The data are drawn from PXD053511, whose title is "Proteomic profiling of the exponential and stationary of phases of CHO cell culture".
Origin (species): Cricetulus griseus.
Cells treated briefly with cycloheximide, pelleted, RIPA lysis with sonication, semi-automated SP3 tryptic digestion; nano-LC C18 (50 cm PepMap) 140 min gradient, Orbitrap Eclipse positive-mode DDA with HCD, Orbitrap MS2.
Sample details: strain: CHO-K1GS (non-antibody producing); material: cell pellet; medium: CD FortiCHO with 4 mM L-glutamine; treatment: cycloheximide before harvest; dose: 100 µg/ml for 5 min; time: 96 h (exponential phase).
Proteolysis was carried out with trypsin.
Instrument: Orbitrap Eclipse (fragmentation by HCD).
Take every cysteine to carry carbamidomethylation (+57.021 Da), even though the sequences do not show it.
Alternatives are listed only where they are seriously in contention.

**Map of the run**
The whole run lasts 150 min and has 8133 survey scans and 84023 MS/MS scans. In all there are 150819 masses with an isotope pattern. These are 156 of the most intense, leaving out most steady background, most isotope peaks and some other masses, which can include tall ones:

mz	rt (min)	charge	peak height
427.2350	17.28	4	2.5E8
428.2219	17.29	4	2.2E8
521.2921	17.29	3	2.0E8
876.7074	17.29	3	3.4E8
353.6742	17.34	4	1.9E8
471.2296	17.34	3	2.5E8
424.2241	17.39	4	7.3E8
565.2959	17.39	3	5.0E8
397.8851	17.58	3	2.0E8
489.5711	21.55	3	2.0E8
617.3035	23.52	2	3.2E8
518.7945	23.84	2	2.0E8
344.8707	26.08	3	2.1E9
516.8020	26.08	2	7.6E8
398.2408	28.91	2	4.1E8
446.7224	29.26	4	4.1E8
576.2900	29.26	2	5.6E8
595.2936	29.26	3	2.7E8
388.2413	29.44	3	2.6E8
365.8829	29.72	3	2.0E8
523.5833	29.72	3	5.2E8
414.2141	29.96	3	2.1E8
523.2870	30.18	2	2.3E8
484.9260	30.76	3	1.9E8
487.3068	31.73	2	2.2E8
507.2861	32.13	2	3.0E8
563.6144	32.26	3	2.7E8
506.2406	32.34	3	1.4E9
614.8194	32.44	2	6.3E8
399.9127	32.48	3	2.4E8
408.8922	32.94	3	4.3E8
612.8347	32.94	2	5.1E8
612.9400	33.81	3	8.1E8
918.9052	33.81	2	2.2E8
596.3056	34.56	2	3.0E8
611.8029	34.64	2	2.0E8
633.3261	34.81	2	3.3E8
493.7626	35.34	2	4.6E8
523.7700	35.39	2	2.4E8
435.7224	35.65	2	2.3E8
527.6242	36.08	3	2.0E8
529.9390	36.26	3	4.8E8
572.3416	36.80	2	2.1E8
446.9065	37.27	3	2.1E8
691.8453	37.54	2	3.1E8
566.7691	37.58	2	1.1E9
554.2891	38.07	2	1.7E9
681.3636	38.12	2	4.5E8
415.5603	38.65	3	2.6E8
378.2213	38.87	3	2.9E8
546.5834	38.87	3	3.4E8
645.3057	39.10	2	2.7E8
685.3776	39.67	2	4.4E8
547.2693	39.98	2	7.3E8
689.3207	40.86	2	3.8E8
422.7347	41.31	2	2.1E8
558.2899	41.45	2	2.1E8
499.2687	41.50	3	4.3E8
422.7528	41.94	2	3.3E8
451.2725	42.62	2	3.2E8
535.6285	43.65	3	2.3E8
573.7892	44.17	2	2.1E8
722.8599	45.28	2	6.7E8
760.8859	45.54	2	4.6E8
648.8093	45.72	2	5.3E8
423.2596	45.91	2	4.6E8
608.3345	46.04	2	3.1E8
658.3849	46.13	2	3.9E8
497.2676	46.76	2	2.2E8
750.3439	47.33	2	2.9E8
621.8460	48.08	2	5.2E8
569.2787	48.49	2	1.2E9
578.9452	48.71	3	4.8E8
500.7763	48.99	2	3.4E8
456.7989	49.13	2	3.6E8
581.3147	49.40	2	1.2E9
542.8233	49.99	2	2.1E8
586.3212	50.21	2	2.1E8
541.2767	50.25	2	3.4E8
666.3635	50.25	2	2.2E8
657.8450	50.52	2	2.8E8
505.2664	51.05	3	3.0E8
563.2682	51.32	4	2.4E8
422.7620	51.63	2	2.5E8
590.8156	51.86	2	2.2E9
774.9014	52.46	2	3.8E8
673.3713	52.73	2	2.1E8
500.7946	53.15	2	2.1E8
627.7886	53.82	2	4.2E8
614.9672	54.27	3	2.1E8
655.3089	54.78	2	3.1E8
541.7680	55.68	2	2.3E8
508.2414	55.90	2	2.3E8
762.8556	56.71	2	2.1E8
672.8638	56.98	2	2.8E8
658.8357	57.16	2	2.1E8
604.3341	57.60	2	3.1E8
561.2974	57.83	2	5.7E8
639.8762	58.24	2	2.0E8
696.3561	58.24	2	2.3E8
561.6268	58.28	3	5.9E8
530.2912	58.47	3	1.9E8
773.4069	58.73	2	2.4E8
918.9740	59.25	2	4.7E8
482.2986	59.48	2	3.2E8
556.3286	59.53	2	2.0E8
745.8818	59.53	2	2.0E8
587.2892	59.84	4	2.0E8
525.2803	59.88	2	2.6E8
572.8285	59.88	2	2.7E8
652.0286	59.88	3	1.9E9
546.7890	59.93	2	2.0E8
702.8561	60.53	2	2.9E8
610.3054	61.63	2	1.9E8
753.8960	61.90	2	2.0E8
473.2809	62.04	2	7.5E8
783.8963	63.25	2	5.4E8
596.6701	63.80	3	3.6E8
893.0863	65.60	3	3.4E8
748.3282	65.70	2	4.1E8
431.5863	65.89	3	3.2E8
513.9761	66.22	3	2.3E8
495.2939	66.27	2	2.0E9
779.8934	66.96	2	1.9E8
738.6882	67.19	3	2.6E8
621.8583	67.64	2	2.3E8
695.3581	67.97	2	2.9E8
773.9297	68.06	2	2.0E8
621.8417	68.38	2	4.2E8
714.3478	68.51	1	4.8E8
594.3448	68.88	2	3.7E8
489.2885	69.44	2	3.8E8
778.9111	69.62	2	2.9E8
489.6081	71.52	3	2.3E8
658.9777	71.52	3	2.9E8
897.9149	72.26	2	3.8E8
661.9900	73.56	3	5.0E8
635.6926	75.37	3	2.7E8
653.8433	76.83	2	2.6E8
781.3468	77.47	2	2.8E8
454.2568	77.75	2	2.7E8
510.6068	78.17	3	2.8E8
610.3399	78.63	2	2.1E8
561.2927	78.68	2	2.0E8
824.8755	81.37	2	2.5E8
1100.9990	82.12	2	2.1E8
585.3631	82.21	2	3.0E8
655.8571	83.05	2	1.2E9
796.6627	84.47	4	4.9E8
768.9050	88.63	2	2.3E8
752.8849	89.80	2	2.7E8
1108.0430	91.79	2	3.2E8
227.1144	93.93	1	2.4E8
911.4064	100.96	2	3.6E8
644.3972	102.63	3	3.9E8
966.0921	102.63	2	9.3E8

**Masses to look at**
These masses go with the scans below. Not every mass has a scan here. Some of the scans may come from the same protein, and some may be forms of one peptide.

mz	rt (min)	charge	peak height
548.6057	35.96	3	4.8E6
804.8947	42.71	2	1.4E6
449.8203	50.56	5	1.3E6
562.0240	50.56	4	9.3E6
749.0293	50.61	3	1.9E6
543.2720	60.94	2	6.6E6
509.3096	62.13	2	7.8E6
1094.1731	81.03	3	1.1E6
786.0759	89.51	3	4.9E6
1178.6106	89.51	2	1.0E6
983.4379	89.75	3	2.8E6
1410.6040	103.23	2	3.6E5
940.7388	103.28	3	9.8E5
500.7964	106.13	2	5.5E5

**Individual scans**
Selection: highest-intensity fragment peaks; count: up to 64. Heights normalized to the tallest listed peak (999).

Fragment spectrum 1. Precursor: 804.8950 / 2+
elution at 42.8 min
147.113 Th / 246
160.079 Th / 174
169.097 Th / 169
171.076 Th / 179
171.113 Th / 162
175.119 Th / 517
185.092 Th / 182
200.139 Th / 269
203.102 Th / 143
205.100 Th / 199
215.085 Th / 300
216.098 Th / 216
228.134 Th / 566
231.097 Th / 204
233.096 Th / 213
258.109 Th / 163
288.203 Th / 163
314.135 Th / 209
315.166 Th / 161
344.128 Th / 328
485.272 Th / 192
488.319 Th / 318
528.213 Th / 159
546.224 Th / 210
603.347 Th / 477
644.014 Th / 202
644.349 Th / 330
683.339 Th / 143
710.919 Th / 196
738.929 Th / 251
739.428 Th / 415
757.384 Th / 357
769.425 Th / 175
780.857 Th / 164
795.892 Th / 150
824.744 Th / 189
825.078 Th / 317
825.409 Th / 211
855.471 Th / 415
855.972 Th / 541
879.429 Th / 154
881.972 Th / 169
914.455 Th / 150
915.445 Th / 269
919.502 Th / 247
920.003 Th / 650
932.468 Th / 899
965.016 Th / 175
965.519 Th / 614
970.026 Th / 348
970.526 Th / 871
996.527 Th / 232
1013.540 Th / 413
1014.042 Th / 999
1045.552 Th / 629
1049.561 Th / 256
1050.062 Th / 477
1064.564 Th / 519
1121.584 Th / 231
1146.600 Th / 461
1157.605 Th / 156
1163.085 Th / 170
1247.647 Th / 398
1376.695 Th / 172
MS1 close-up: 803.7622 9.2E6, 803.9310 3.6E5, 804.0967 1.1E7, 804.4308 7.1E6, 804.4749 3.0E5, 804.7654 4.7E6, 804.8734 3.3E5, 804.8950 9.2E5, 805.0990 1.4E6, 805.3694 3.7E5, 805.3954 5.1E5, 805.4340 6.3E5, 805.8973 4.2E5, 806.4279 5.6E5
Leading candidate: MTETTIQEEQASIK
Chance of being right: 90%
Peak identities:
  932.468 y8
  1045.552 y9
  1146.600 y10
  1247.647 y11
  344.128 b3-H2O
  215.085 b2-H2O
  915.445 y8-NH3
  147.113 y1
  233.096 b2
  546.224 b5-H2O
  205.100 a2
  1376.695 y12
  914.455 y8-H2O
  795.892 parent-H2O²⁺

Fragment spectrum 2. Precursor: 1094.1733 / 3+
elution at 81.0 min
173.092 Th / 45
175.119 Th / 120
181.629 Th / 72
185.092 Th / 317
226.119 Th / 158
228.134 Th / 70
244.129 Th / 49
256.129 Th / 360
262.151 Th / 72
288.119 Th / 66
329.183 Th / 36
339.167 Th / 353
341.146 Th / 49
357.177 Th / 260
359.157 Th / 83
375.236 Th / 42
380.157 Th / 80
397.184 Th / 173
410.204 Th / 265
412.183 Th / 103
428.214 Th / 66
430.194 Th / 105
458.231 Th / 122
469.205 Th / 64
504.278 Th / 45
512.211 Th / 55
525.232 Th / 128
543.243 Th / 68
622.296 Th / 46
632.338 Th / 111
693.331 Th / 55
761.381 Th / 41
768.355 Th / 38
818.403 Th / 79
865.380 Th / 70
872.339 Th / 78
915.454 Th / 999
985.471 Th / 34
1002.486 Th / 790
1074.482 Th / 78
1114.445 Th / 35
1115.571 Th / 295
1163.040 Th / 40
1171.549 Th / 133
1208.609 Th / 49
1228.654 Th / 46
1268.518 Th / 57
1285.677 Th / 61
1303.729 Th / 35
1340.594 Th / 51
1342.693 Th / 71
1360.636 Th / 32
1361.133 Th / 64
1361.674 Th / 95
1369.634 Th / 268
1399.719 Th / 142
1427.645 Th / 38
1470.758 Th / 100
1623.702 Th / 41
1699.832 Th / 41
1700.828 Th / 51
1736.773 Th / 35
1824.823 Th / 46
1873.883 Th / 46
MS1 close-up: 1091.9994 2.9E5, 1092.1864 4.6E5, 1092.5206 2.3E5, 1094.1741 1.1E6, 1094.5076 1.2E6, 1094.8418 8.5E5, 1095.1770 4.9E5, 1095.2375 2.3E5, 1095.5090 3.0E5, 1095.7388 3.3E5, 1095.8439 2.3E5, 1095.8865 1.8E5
Leading candidate: [Acetyl]-AAATADPGAGNPQAGDSSGGDAGGGLLSPGEQELSR
Chance of being right: 99%
Peak identities:
  915.454 y8
  1002.486 y9
  256.129 b3
  339.167 b4-H2O
  185.092 b2
  1115.571 y10
  1369.634 y30²⁺
  410.204 b5-H2O
  357.177 b4
  397.184 int. GNPQ
  226.119 int. PQ
  1399.719 y14
  1171.549 y25²⁺
  525.232 b6-H2O
  458.231 y8²⁺
  175.119 y1
  632.338 y5
  412.183 int. PGEQ
  1470.758 y15
  359.157 int. ATAD
  818.403 y7
  262.151 y2
  1342.693 y13
  228.134 a3
  543.243 b6
  428.214 b5
  288.119 int. TAD
  469.205 int. PQAGD
  1361.133 y30-NH3²⁺
  1285.677 y12
  1700.828 y18 isotope
  341.146 int. ADPG
  244.129 y4-NH3²⁺
  1873.883 y20
  1228.654 y11
  504.278 y4
  173.092 int. AT
  375.236 y3
  761.381 y6
  1699.832 y18
  1163.040 y25-NH3²⁺
  768.355 b9
  329.183 a4
  1360.636 y30-H2O²⁺

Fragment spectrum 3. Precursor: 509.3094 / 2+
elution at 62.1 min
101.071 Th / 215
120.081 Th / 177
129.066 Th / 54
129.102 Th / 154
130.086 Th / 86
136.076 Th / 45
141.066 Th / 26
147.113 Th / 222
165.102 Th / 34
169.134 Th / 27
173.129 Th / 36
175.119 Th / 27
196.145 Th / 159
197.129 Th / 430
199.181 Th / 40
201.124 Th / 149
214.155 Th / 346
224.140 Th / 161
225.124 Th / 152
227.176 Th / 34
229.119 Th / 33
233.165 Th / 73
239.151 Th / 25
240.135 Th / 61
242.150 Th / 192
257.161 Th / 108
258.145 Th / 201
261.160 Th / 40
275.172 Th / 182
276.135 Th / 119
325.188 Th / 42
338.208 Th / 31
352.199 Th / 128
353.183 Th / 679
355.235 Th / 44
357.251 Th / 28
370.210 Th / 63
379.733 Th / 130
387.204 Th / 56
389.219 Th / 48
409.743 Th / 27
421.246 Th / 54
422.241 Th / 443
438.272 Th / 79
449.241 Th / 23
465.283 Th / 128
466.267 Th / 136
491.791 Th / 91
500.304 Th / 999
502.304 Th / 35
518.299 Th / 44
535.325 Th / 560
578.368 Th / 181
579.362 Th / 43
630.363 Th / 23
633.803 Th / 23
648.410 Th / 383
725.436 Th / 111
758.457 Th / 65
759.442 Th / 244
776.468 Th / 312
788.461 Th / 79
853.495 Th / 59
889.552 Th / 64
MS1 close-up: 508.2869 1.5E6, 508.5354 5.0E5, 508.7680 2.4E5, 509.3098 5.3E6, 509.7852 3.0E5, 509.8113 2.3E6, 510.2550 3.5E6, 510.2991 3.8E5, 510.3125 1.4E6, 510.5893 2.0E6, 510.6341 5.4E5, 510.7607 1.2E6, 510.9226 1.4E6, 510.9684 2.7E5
Leading candidate: QLQILFQK
Chance of being right: 99%
Peak identities:
  500.304 parent-H2O²⁺
  353.183 b3-NH3
  535.325 y4
  422.241 y3
  648.410 y5
  214.155 a2
  776.468 y6
  759.442 y6-NH3
  147.113 y1
  101.071 a1
  258.145 y2-NH3
  242.150 b2
  275.172 y2
  578.368 b5-H2O
  120.081 immonium F
  224.140 b2-H2O
  129.102 y1-H2O
  225.124 b2-NH3
  466.267 b4-NH3
  352.199 b3-H2O
  465.283 b4-H2O
  276.135 int. FQ
  725.436 b6-H2O
  257.161 y2-H2O
  130.086 y1-NH3
  233.165 int. LF-CO
  889.552 y7
  370.210 b3
  853.495 b7-H2O
  389.219 int. LFQ
  355.235 int. LQI
  518.299 y4-NH3
  261.160 int. LF
  199.181 int. IL-CO
  502.304 int. QILF
  227.176 int. IL

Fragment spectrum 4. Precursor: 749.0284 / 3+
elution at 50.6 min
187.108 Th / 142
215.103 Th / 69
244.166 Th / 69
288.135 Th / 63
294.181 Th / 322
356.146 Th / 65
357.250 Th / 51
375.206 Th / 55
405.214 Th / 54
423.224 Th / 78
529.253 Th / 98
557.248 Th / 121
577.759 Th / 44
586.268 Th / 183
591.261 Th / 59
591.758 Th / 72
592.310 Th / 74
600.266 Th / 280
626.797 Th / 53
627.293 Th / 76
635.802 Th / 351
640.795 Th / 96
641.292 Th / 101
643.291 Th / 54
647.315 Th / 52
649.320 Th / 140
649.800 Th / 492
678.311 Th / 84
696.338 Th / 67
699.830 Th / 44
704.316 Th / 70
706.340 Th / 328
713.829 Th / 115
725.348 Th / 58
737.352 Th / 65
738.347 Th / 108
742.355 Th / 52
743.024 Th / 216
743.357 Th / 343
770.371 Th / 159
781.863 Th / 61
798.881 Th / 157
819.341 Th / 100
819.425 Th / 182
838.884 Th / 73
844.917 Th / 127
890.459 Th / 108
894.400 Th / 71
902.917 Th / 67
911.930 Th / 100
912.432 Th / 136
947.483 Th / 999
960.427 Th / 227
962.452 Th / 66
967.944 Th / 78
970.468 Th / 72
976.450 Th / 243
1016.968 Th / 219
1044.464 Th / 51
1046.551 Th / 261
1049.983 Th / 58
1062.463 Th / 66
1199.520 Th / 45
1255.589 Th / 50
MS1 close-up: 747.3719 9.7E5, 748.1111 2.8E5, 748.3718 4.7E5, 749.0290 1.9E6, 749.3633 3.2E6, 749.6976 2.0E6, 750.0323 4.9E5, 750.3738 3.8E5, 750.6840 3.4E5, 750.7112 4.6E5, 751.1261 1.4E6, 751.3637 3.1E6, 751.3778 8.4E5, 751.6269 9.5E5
Leading candidate: ASFNHFDKDHVGALGPEEFK
Chance of being right: 99%
Peak identities:
  947.483 y9
  649.800 b11²⁺
  743.357 parent-NH3³⁺
  706.340 y6
  294.181 y2
  600.266 b10²⁺
  1046.551 y10
  976.450 b18²⁺
  743.024 parent-H2O³⁺
  819.425 y7
  770.371 b14²⁺
  798.881 b15²⁺
  649.320 y5
  912.432 b17²⁺ isotope
  844.917 y15²⁺
  557.248 b5
  713.829 b13²⁺
  890.459 y8
  641.292 b11-NH3²⁺
  911.930 b17²⁺
  819.341 b7
  529.253 a5
  640.795 b11-H2O²⁺
  678.311 b12²⁺
  967.944 b18-NH3²⁺
  423.224 y3
  592.310 y11²⁺
  591.758 b10-NH3²⁺
  970.468 y17²⁺
  704.316 b6
  696.338 y18³⁺
  902.917 b17-H2O²⁺
  1062.463 b9
  356.146 int. PEE
  288.135 b3-H2O
  591.261 b10-H2O²⁺
  1049.983 b19²⁺
  725.348 y19³⁺
  405.214 y3-H2O
  647.315 y17³⁺
  1199.520 b10

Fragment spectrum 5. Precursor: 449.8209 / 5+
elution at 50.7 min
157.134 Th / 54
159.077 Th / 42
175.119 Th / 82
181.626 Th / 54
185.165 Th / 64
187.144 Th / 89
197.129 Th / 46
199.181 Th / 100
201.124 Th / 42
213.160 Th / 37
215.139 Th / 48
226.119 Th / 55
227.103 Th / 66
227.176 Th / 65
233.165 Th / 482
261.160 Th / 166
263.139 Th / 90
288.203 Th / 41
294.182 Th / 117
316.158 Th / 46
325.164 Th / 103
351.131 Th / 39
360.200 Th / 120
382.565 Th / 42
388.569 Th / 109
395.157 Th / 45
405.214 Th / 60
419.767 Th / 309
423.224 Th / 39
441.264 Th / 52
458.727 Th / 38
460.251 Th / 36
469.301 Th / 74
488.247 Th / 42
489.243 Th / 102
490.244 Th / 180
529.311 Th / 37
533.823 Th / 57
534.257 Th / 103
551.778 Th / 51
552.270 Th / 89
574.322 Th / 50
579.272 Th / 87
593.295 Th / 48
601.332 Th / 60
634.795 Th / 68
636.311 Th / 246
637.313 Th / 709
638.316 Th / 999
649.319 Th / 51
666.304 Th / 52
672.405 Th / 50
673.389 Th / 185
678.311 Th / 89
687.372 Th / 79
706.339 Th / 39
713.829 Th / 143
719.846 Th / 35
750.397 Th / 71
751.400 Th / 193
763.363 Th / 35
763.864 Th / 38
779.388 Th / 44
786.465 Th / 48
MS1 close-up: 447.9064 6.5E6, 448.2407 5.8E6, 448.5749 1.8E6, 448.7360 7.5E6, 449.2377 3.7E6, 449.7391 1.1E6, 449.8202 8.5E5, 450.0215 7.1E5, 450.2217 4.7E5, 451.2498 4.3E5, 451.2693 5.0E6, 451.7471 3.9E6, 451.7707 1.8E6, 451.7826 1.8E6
Same neutral mass as scan 4, at another charge and at about the same time. Recurring here: scan 4's b12²⁺, b13²⁺, y2, y3, y5 and y6.
Leading candidate: ASFNHFDKDHVGALGPEEFK
Chance of being right: 90%
Peak identities:
  713.829 b13²⁺
  294.182 y2
  325.164 y5²⁺
  534.257 y4-H2O
  552.270 y4
  678.311 b12²⁺
  405.214 y3-H2O
  649.319 y5
  316.158 y5-H2O²⁺
  159.077 b2
  706.339 y6
  423.224 y3

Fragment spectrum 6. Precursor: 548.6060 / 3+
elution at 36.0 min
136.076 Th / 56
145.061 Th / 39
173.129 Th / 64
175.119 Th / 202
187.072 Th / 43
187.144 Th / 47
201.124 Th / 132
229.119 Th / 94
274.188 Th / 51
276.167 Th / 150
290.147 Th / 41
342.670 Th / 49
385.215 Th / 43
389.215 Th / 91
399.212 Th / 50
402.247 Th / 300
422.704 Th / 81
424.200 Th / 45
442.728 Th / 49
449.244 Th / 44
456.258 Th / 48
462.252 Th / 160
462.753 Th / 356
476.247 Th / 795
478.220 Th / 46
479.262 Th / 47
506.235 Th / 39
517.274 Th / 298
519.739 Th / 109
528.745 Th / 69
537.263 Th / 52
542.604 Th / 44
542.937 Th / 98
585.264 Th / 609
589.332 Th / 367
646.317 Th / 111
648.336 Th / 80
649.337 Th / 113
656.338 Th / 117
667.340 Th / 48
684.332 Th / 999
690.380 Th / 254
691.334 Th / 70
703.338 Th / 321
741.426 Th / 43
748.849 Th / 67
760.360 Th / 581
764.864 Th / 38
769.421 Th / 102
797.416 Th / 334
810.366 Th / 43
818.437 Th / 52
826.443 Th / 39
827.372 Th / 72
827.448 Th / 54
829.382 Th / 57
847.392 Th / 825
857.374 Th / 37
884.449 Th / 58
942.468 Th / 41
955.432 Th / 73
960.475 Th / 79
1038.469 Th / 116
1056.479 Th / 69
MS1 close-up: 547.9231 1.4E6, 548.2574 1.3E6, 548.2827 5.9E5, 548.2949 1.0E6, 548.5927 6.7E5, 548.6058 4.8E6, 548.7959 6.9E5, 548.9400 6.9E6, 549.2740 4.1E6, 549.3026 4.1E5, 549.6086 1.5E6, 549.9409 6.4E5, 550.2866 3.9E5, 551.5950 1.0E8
Leading candidate: DRSPEVLSGGEDGAVR
Chance of being right: 99%
Peak identities:
  684.332 b6
  847.392 y9
  585.264 b5
  760.360 y8
  797.416 b7
  703.338 y7
  402.247 y4
  517.274 y5
  175.119 y1
  201.124 int. LS
  656.338 a6
  646.317 y6
  769.421 a7
  229.119 int. EV
  960.475 y10
  173.129 int. LS-CO
  884.449 b8
  829.382 y9-H2O
  274.188 y2
  399.212 b7²⁺
  442.728 b8²⁺
  342.670 b6²⁺
  424.200 y9²⁺
  542.604 parent-H2O³⁺
  187.072 int. GE
  942.468 y10-H2O
  145.061 int. SG

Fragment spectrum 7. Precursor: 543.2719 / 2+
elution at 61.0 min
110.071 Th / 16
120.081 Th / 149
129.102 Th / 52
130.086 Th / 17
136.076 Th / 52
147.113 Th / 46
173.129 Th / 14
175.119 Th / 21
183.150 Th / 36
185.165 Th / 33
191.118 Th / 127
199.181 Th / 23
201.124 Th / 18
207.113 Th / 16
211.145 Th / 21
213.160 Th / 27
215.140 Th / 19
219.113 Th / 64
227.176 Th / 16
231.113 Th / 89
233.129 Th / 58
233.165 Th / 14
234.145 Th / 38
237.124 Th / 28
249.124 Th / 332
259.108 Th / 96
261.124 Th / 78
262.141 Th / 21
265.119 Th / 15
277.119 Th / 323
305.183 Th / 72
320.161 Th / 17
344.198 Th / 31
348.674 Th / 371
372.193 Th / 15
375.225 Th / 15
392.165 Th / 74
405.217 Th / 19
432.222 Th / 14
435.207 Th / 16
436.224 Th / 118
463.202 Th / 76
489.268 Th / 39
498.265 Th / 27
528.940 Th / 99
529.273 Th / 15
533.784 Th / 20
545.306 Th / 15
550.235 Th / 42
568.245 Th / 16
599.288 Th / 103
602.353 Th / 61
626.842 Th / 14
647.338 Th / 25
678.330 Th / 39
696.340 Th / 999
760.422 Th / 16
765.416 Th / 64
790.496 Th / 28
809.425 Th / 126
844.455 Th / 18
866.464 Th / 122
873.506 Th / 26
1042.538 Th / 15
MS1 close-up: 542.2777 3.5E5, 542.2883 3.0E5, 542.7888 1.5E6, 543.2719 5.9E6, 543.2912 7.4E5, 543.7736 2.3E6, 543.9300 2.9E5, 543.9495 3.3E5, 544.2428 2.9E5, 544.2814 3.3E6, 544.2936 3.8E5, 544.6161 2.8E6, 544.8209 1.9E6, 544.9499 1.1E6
Leading candidate: EFIPYMASK
Chance of being right: 99%
Peak identities:
  696.340 y6
  348.674 y6²⁺
  249.124 a2
  277.119 b2
  120.081 immonium F
  809.425 y7
  436.224 y4
  599.288 y5
  259.108 b2-H2O
  261.124 int. PY
  463.202 int. PYMA
  392.165 int. PYM
  305.183 y3
  233.129 int. PY-CO
  136.076 immonium Y
  129.102 y1-H2O
  147.113 y1
  550.235 int. PYMAS
  678.330 y6-H2O
  234.145 y2
  183.150 int. IP-CO
  211.145 int. IP
  405.217 y7²⁺
  130.086 y1-NH3
  372.193 b3-H2O
Probable co-eluting peptide: AFTYINLDK/2 at m/z 542.79, with b2 219.113, y2 262.141, b3 320.161, y3 375.225, y4 489.268, y5 602.353, y6 765.416, y7 866.464

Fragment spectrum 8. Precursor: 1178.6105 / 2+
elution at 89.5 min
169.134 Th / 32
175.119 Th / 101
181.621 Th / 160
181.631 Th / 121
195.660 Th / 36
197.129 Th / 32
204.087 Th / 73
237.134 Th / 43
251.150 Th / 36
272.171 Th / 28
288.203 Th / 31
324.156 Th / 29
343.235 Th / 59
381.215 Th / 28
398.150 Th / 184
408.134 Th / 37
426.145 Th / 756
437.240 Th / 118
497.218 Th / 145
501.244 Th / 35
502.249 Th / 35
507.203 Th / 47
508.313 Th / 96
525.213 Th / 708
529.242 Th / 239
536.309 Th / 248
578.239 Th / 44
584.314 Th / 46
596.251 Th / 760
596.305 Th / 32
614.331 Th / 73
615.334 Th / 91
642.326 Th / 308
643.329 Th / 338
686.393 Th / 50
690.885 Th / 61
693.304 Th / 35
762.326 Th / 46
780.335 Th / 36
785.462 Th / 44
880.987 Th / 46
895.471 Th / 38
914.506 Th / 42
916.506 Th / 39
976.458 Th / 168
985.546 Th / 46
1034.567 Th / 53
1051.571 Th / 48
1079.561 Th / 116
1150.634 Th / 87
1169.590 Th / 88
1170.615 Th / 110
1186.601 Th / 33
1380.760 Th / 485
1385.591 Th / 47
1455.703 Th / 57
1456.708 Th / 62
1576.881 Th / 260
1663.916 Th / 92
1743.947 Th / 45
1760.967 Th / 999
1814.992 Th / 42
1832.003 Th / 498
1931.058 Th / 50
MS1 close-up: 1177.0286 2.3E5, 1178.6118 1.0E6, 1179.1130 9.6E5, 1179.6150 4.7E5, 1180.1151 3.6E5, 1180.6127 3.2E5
Leading candidate: [Acetyl]-MDHVAPSPVPLGQAEVAQALQR
Chance of being right: 99%
Peak identities:
  1760.967 y17
  596.251 b5
  426.145 b3
  525.213 b4
  1832.003 y18
  1380.760 y13
  1576.881 y15
  398.150 a3
  976.458 b9
  497.218 a4
  1170.615 y11
  175.119 y1
  1663.916 y16
  690.885 y13²⁺
  1034.567 y20²⁺
  686.393 y6
  1931.058 y19
  507.203 b4-H2O
  762.326 b7-H2O
  880.987 y17²⁺
  985.546 y9
  1743.947 y17-NH3
  785.462 y7
  578.239 b5-H2O
  237.134 int. HV
  914.506 y8
  1814.992 y18-NH3
  916.506 y18²⁺
  408.134 b3-H2O
  780.335 b7
  693.304 b6
  1186.601 b11
  197.129 int. PV
  596.305 int. PLGQAE
  169.134 int. PV-CO
  381.215 int. PSPV

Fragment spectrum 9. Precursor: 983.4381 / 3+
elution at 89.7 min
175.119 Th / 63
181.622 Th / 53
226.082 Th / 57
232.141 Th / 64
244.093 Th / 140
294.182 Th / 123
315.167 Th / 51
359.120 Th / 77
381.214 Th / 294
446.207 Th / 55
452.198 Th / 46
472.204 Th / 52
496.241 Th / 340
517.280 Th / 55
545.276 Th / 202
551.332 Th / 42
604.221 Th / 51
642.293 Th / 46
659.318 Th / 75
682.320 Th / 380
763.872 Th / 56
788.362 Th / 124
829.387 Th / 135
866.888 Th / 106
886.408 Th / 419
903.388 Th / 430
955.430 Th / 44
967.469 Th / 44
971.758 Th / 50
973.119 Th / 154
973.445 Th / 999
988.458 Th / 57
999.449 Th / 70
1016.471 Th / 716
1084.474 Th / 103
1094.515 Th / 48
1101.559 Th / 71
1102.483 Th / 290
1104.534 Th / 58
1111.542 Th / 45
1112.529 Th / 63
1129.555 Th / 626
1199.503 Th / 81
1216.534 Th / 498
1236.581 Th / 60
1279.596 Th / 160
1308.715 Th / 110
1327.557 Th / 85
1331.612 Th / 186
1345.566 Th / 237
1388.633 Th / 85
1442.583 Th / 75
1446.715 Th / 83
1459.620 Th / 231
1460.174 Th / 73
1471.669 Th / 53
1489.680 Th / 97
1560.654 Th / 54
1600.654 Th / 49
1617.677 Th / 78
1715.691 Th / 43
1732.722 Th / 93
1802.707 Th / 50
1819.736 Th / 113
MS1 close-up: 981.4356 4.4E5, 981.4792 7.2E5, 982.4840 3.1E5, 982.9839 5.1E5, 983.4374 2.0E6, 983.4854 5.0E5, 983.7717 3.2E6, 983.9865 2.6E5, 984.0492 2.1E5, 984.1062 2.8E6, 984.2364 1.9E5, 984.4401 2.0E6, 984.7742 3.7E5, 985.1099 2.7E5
Leading candidate: KADMVNEDLLSDGTNENESGFWDSFK
Chance of being right: 99%
Peak identities:
  973.445 y8
  1016.471 b9
  1129.555 b10
  1216.534 y10
  903.388 b8
  886.408 y7
  682.320 y5
  496.241 y4
  381.214 y3
  1102.483 y9
  1345.566 y11
  1459.620 y12
  545.276 b5
  1331.612 b12
  244.093 int. NE
  829.387 y6
  788.362 b7
  294.182 y2
  1819.736 y16
  866.888 b16²⁺
  1084.474 y9-H2O
  1489.680 b14
  1732.722 y15
  1388.633 b13
  1327.557 y11-H2O
  1199.503 y10-NH3
  1617.677 y14
  359.120 int. NED
  659.318 b6
  1442.583 y12-NH3
  1101.559 a10
  999.449 b9-NH3
  1112.529 b10-NH3
  226.082 int. NE-H2O
  517.280 a5
  446.207 b4
  1560.654 y13
  1471.669 b14-H2O
  472.204 int. NEDL
  315.167 b3
  1802.707 y16-NH3
  1600.654 y14-NH3
  452.198 b8²⁺
  642.293 b6-NH3
  1111.542 b10-H2O
  955.430 y8-H2O
  1715.691 y15-NH3

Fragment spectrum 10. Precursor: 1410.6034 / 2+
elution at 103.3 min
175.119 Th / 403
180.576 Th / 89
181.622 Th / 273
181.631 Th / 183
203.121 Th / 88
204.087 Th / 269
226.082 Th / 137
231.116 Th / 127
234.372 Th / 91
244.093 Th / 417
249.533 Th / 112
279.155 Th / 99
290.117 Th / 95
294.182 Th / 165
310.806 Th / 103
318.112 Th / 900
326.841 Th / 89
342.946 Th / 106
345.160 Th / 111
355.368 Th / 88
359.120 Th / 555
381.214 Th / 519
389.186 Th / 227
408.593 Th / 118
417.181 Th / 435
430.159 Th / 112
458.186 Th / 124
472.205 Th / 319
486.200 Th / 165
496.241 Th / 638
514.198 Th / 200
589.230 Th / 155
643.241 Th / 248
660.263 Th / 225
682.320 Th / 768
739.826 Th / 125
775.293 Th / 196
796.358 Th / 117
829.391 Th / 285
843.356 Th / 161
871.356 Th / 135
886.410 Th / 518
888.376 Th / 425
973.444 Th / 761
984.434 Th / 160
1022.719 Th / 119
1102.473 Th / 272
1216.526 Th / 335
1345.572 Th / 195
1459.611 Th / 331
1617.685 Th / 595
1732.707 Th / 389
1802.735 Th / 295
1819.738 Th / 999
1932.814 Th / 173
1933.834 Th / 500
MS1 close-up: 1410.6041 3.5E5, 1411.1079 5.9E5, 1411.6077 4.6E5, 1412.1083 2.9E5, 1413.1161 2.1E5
Against scan 9, this peptide measures about 128.10 Da lighter. The peaks in common include that scan's y7, y8, y10, y11, y12, y14, y15 and y16. Shifted by that mass: that scan's b4 to 318.112 (b3 here), b5 to 417.181 (b4 here), b7 to 660.263 (b6 here), b8 to 775.293 (b7 here), b9 to 888.376 (b8 here).
Leading candidate: ADMVNEDLLSDGTNENESGFWDSFK
Chance of being right: 99%
Peak identities:
  1819.738 y16
  318.112 b3
  682.320 y5
  973.444 y8
  496.241 y4
  1617.685 y14
  359.120 int. NED
  381.214 y3
  886.410 y7
  417.181 b4
  888.376 b8
  244.093 int. NE
  1732.707 y15
  1216.526 y10
  1459.611 y12
  472.205 int. NEDL
  829.391 y6
  643.241 b6-NH3
  389.186 a4
  660.263 b6
  514.198 b5-NH3
  775.293 b7
  1345.572 y11
  1932.814 y17
  294.182 y2
  984.434 b9-NH3
  226.082 int. NE-H2O
  871.356 b8-NH3
  231.116 int. MV
  458.186 int. VNED
  345.160 int. MVN
  290.117 a3
  203.121 int. MV-CO

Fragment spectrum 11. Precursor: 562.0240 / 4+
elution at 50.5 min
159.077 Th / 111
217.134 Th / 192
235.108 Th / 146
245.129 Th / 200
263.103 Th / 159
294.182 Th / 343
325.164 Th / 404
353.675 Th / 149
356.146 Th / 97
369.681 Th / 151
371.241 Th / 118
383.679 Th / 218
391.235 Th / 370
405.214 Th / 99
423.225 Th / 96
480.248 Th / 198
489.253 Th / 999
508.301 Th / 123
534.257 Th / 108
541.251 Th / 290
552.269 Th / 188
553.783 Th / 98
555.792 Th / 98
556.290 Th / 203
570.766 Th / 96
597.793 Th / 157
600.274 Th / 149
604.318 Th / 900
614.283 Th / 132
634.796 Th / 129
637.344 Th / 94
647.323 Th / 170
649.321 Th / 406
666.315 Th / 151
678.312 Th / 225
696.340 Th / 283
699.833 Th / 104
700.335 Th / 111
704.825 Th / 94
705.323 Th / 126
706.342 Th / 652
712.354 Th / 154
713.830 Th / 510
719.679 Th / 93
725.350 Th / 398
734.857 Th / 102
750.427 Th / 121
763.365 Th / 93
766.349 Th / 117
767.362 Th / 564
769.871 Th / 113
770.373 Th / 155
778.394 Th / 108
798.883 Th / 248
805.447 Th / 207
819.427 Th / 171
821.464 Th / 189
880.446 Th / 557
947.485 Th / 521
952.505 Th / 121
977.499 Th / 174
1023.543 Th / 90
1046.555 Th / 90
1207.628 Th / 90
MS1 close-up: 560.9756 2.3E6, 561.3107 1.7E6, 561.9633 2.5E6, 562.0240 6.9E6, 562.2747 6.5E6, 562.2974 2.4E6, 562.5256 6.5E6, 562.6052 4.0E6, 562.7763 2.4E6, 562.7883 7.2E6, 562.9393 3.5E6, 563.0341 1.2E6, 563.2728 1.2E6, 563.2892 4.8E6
Same neutral mass as scan 5, in a different charge state and at about the same time. Recurring here: that scan's b12²⁺, b13²⁺, y2, y3, y4, y5, y5²⁺ and y6.
Leading candidate: ASFNHFDKDHVGALGPEEFK
Chance of being right: 99%
Peak identities:
  706.342 y6
  947.485 y9
  713.830 b13²⁺
  649.321 y5
  325.164 y5²⁺
  725.350 y19³⁺
  294.182 y2
  696.340 y18³⁺
  798.883 b15²⁺
  678.312 b12²⁺
  552.269 y4
  819.427 y7
  647.323 y17³⁺
  770.373 b14²⁺
  353.675 y6²⁺
  235.108 int. SF
  705.323 b13-NH3²⁺
  159.077 b2
  534.257 y4-H2O
  405.214 y3-H2O
  356.146 int. PEE
  423.225 y3
  704.825 b13-H2O²⁺
  1046.555 y10
Probable co-eluting peptide: FDSEPSAMALEHPVR/3 at m/z 562.61, with b2 263.103, y3 371.241, y4 508.301, y5 637.344, y6 750.427, y7 821.464, y8 952.505, y9 1023.543, y11 1207.628

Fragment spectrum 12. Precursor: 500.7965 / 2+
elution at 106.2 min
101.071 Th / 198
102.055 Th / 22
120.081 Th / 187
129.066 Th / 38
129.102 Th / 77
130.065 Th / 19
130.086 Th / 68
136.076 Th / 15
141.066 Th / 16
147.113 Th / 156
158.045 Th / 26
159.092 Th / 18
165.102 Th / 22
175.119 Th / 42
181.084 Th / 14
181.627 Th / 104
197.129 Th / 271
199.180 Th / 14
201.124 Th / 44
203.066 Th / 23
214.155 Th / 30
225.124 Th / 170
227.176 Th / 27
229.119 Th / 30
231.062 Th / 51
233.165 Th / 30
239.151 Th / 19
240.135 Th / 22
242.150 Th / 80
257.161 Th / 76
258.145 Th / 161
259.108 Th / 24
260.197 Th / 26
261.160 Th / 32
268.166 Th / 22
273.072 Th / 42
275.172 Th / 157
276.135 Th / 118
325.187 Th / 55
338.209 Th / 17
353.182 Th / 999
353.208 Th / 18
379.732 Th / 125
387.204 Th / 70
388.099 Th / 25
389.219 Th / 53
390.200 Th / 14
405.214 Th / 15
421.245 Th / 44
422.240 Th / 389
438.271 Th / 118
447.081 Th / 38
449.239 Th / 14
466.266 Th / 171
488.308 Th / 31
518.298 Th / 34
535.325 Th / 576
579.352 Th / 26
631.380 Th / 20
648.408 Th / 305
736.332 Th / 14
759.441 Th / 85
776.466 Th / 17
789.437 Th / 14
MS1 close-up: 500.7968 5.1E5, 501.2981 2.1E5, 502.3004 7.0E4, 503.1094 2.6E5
Relative to scan 3, this peptide measures about 17.03 Da lighter. Shared peaks include scan 3's y1, y2, y3, y4, y5 and y6. Shifted by that mass: that scan's b2 to 225.124, b3 to 353.182.
Leading candidate: [Gln->pyro-Glu]-QLQILFQK
Chance of being right: 99%
Peak identities:
  353.182 b3
  535.325 y4
  422.240 y3
  648.408 y5
  197.129 a2
  101.071 immonium Q
  120.081 immonium F
  466.266 b4
  225.124 b2
  258.145 y2-NH3
  275.172 y2
  147.113 y1
  438.271 a4
  276.135 int. FQ
  759.441 y6-NH3
  242.150 int. LQ
  129.102 y1-H2O
  257.161 y2-H2O
  130.086 y1-NH3
  325.187 a3
  389.219 int. LFQ
  518.298 y4-NH3
  261.160 int. LF
  214.155 int. LQ-CO
  233.165 int. LF-CO
  227.176 int. IL
  579.352 b5
  268.166 y4²⁺
  631.380 y5-NH3
  776.466 y6
  405.214 y3-NH3
  449.239 b4-NH3
  199.180 int. IL-CO

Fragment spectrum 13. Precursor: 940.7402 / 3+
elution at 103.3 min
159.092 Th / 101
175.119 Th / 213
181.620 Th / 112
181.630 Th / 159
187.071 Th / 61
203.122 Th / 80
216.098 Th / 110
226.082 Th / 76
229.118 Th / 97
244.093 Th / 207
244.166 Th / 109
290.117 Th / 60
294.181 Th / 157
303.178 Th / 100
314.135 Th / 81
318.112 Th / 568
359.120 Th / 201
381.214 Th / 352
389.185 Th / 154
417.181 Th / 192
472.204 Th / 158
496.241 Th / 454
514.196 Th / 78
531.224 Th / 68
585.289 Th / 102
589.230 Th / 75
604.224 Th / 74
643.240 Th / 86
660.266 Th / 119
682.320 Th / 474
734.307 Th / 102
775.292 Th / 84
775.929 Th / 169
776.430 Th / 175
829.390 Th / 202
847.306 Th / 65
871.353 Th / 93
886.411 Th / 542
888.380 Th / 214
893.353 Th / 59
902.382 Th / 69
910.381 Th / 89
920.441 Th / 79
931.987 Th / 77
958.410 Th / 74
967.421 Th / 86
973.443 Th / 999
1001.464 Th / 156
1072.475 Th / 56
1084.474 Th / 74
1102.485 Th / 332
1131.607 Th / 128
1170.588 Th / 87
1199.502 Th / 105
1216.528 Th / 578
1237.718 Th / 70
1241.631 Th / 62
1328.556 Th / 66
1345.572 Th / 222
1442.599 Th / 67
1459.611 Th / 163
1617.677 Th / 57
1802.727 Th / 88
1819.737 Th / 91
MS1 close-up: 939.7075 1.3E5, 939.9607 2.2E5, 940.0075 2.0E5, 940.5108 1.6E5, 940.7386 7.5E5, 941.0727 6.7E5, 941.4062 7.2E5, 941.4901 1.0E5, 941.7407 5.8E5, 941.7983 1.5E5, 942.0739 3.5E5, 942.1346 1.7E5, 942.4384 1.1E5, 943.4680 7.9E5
Same neutral mass as scan 10, in a different charge state and at about the same time. Shared peaks include scan 10's y6, y7, y8, y10, y11, y12, y14 and y16.
Leading candidate: ADMVNEDLLSDGTNENESGFWDSFK
Chance of being right: 99%
Peak identities:
  973.443 y8
  1216.528 y10
  318.112 b3
  886.411 y7
  682.320 y5
  496.241 y4
  381.214 y3
  1102.485 y9
  1345.572 y11
  888.380 b8
  244.093 int. NE
  829.390 y6
  359.120 int. NED
  417.181 b4
  1459.611 y12
  472.204 int. NEDL
  294.181 y2
  1001.464 b9
  389.185 a4
  660.266 b6
  216.098 int. TN
  1199.502 y10-NH3
  159.092 immonium W
  229.118 int. DL
  871.353 b8-NH3
  1819.737 y16
  910.381 y16²⁺
  1802.727 y16-NH3
  643.240 b6-NH3
  775.292 b7
  514.196 b5-NH3
  226.082 int. NE-H2O
  958.410 y17-NH3²⁺
  1084.474 y9-H2O
  531.224 b5
  1442.599 y12-NH3
  1328.556 y11-NH3
  187.071 b2
  290.117 a3
  1617.677 y14

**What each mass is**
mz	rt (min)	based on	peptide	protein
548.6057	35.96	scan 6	DRSPEVLSGGEDGAVR	Thoc6
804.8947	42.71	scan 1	MTETTIQEEQASIK	Ranbp10
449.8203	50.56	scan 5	ASFNHFDKDHVGALGPEEFK	Actn4
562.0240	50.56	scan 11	ASFNHFDKDHVGALGPEEFK	Actn4
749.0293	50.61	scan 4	ASFNHFDKDHVGALGPEEFK	Actn4
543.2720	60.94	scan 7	EFIPYMASK	Uggt1
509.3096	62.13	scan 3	QLQILFQK	Uggt1
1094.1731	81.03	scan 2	[Acetyl]-AAATADPGAGNPQAGDSSGGDAGGGLLSPGEQELSR	Ranbp10
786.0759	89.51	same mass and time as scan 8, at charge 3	[Acetyl]-MDHVAPSPVPLGQAEVAQALQR	Thoc6
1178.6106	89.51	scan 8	[Acetyl]-MDHVAPSPVPLGQAEVAQALQR	Thoc6
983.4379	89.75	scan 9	KADMVNEDLLSDGTNENESGFWDSFK	Uggt1
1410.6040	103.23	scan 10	ADMVNEDLLSDGTNENESGFWDSFK	Uggt1
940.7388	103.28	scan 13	ADMVNEDLLSDGTNENESGFWDSFK	Uggt1
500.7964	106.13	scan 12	[Gln->pyro-Glu]-QLQILFQK	Uggt1

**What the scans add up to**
- Scans 1 and 2: 2 peptides of RAN binding protein 10 (Ranbp10, A0A8C2L904). These scans cover residues 30-65 and 308-321 of its 648 residues.
- Scans 3, 7, 9, 10, 12 and 13: 4 peptides of UDP-glucose:glycoprotein glucosyltransferase 1 (Uggt1, A0A9J7EYJ7). These scans cover residues 1222-1247, 1311-1319 and 1532-1539 of its 1555 residues.
- Scans 6 and 8: 2 peptides of THO complex subunit 6 homolog (Thoc6, G3I021). These scans cover residues 1-22 and 178-193 of its 341 residues.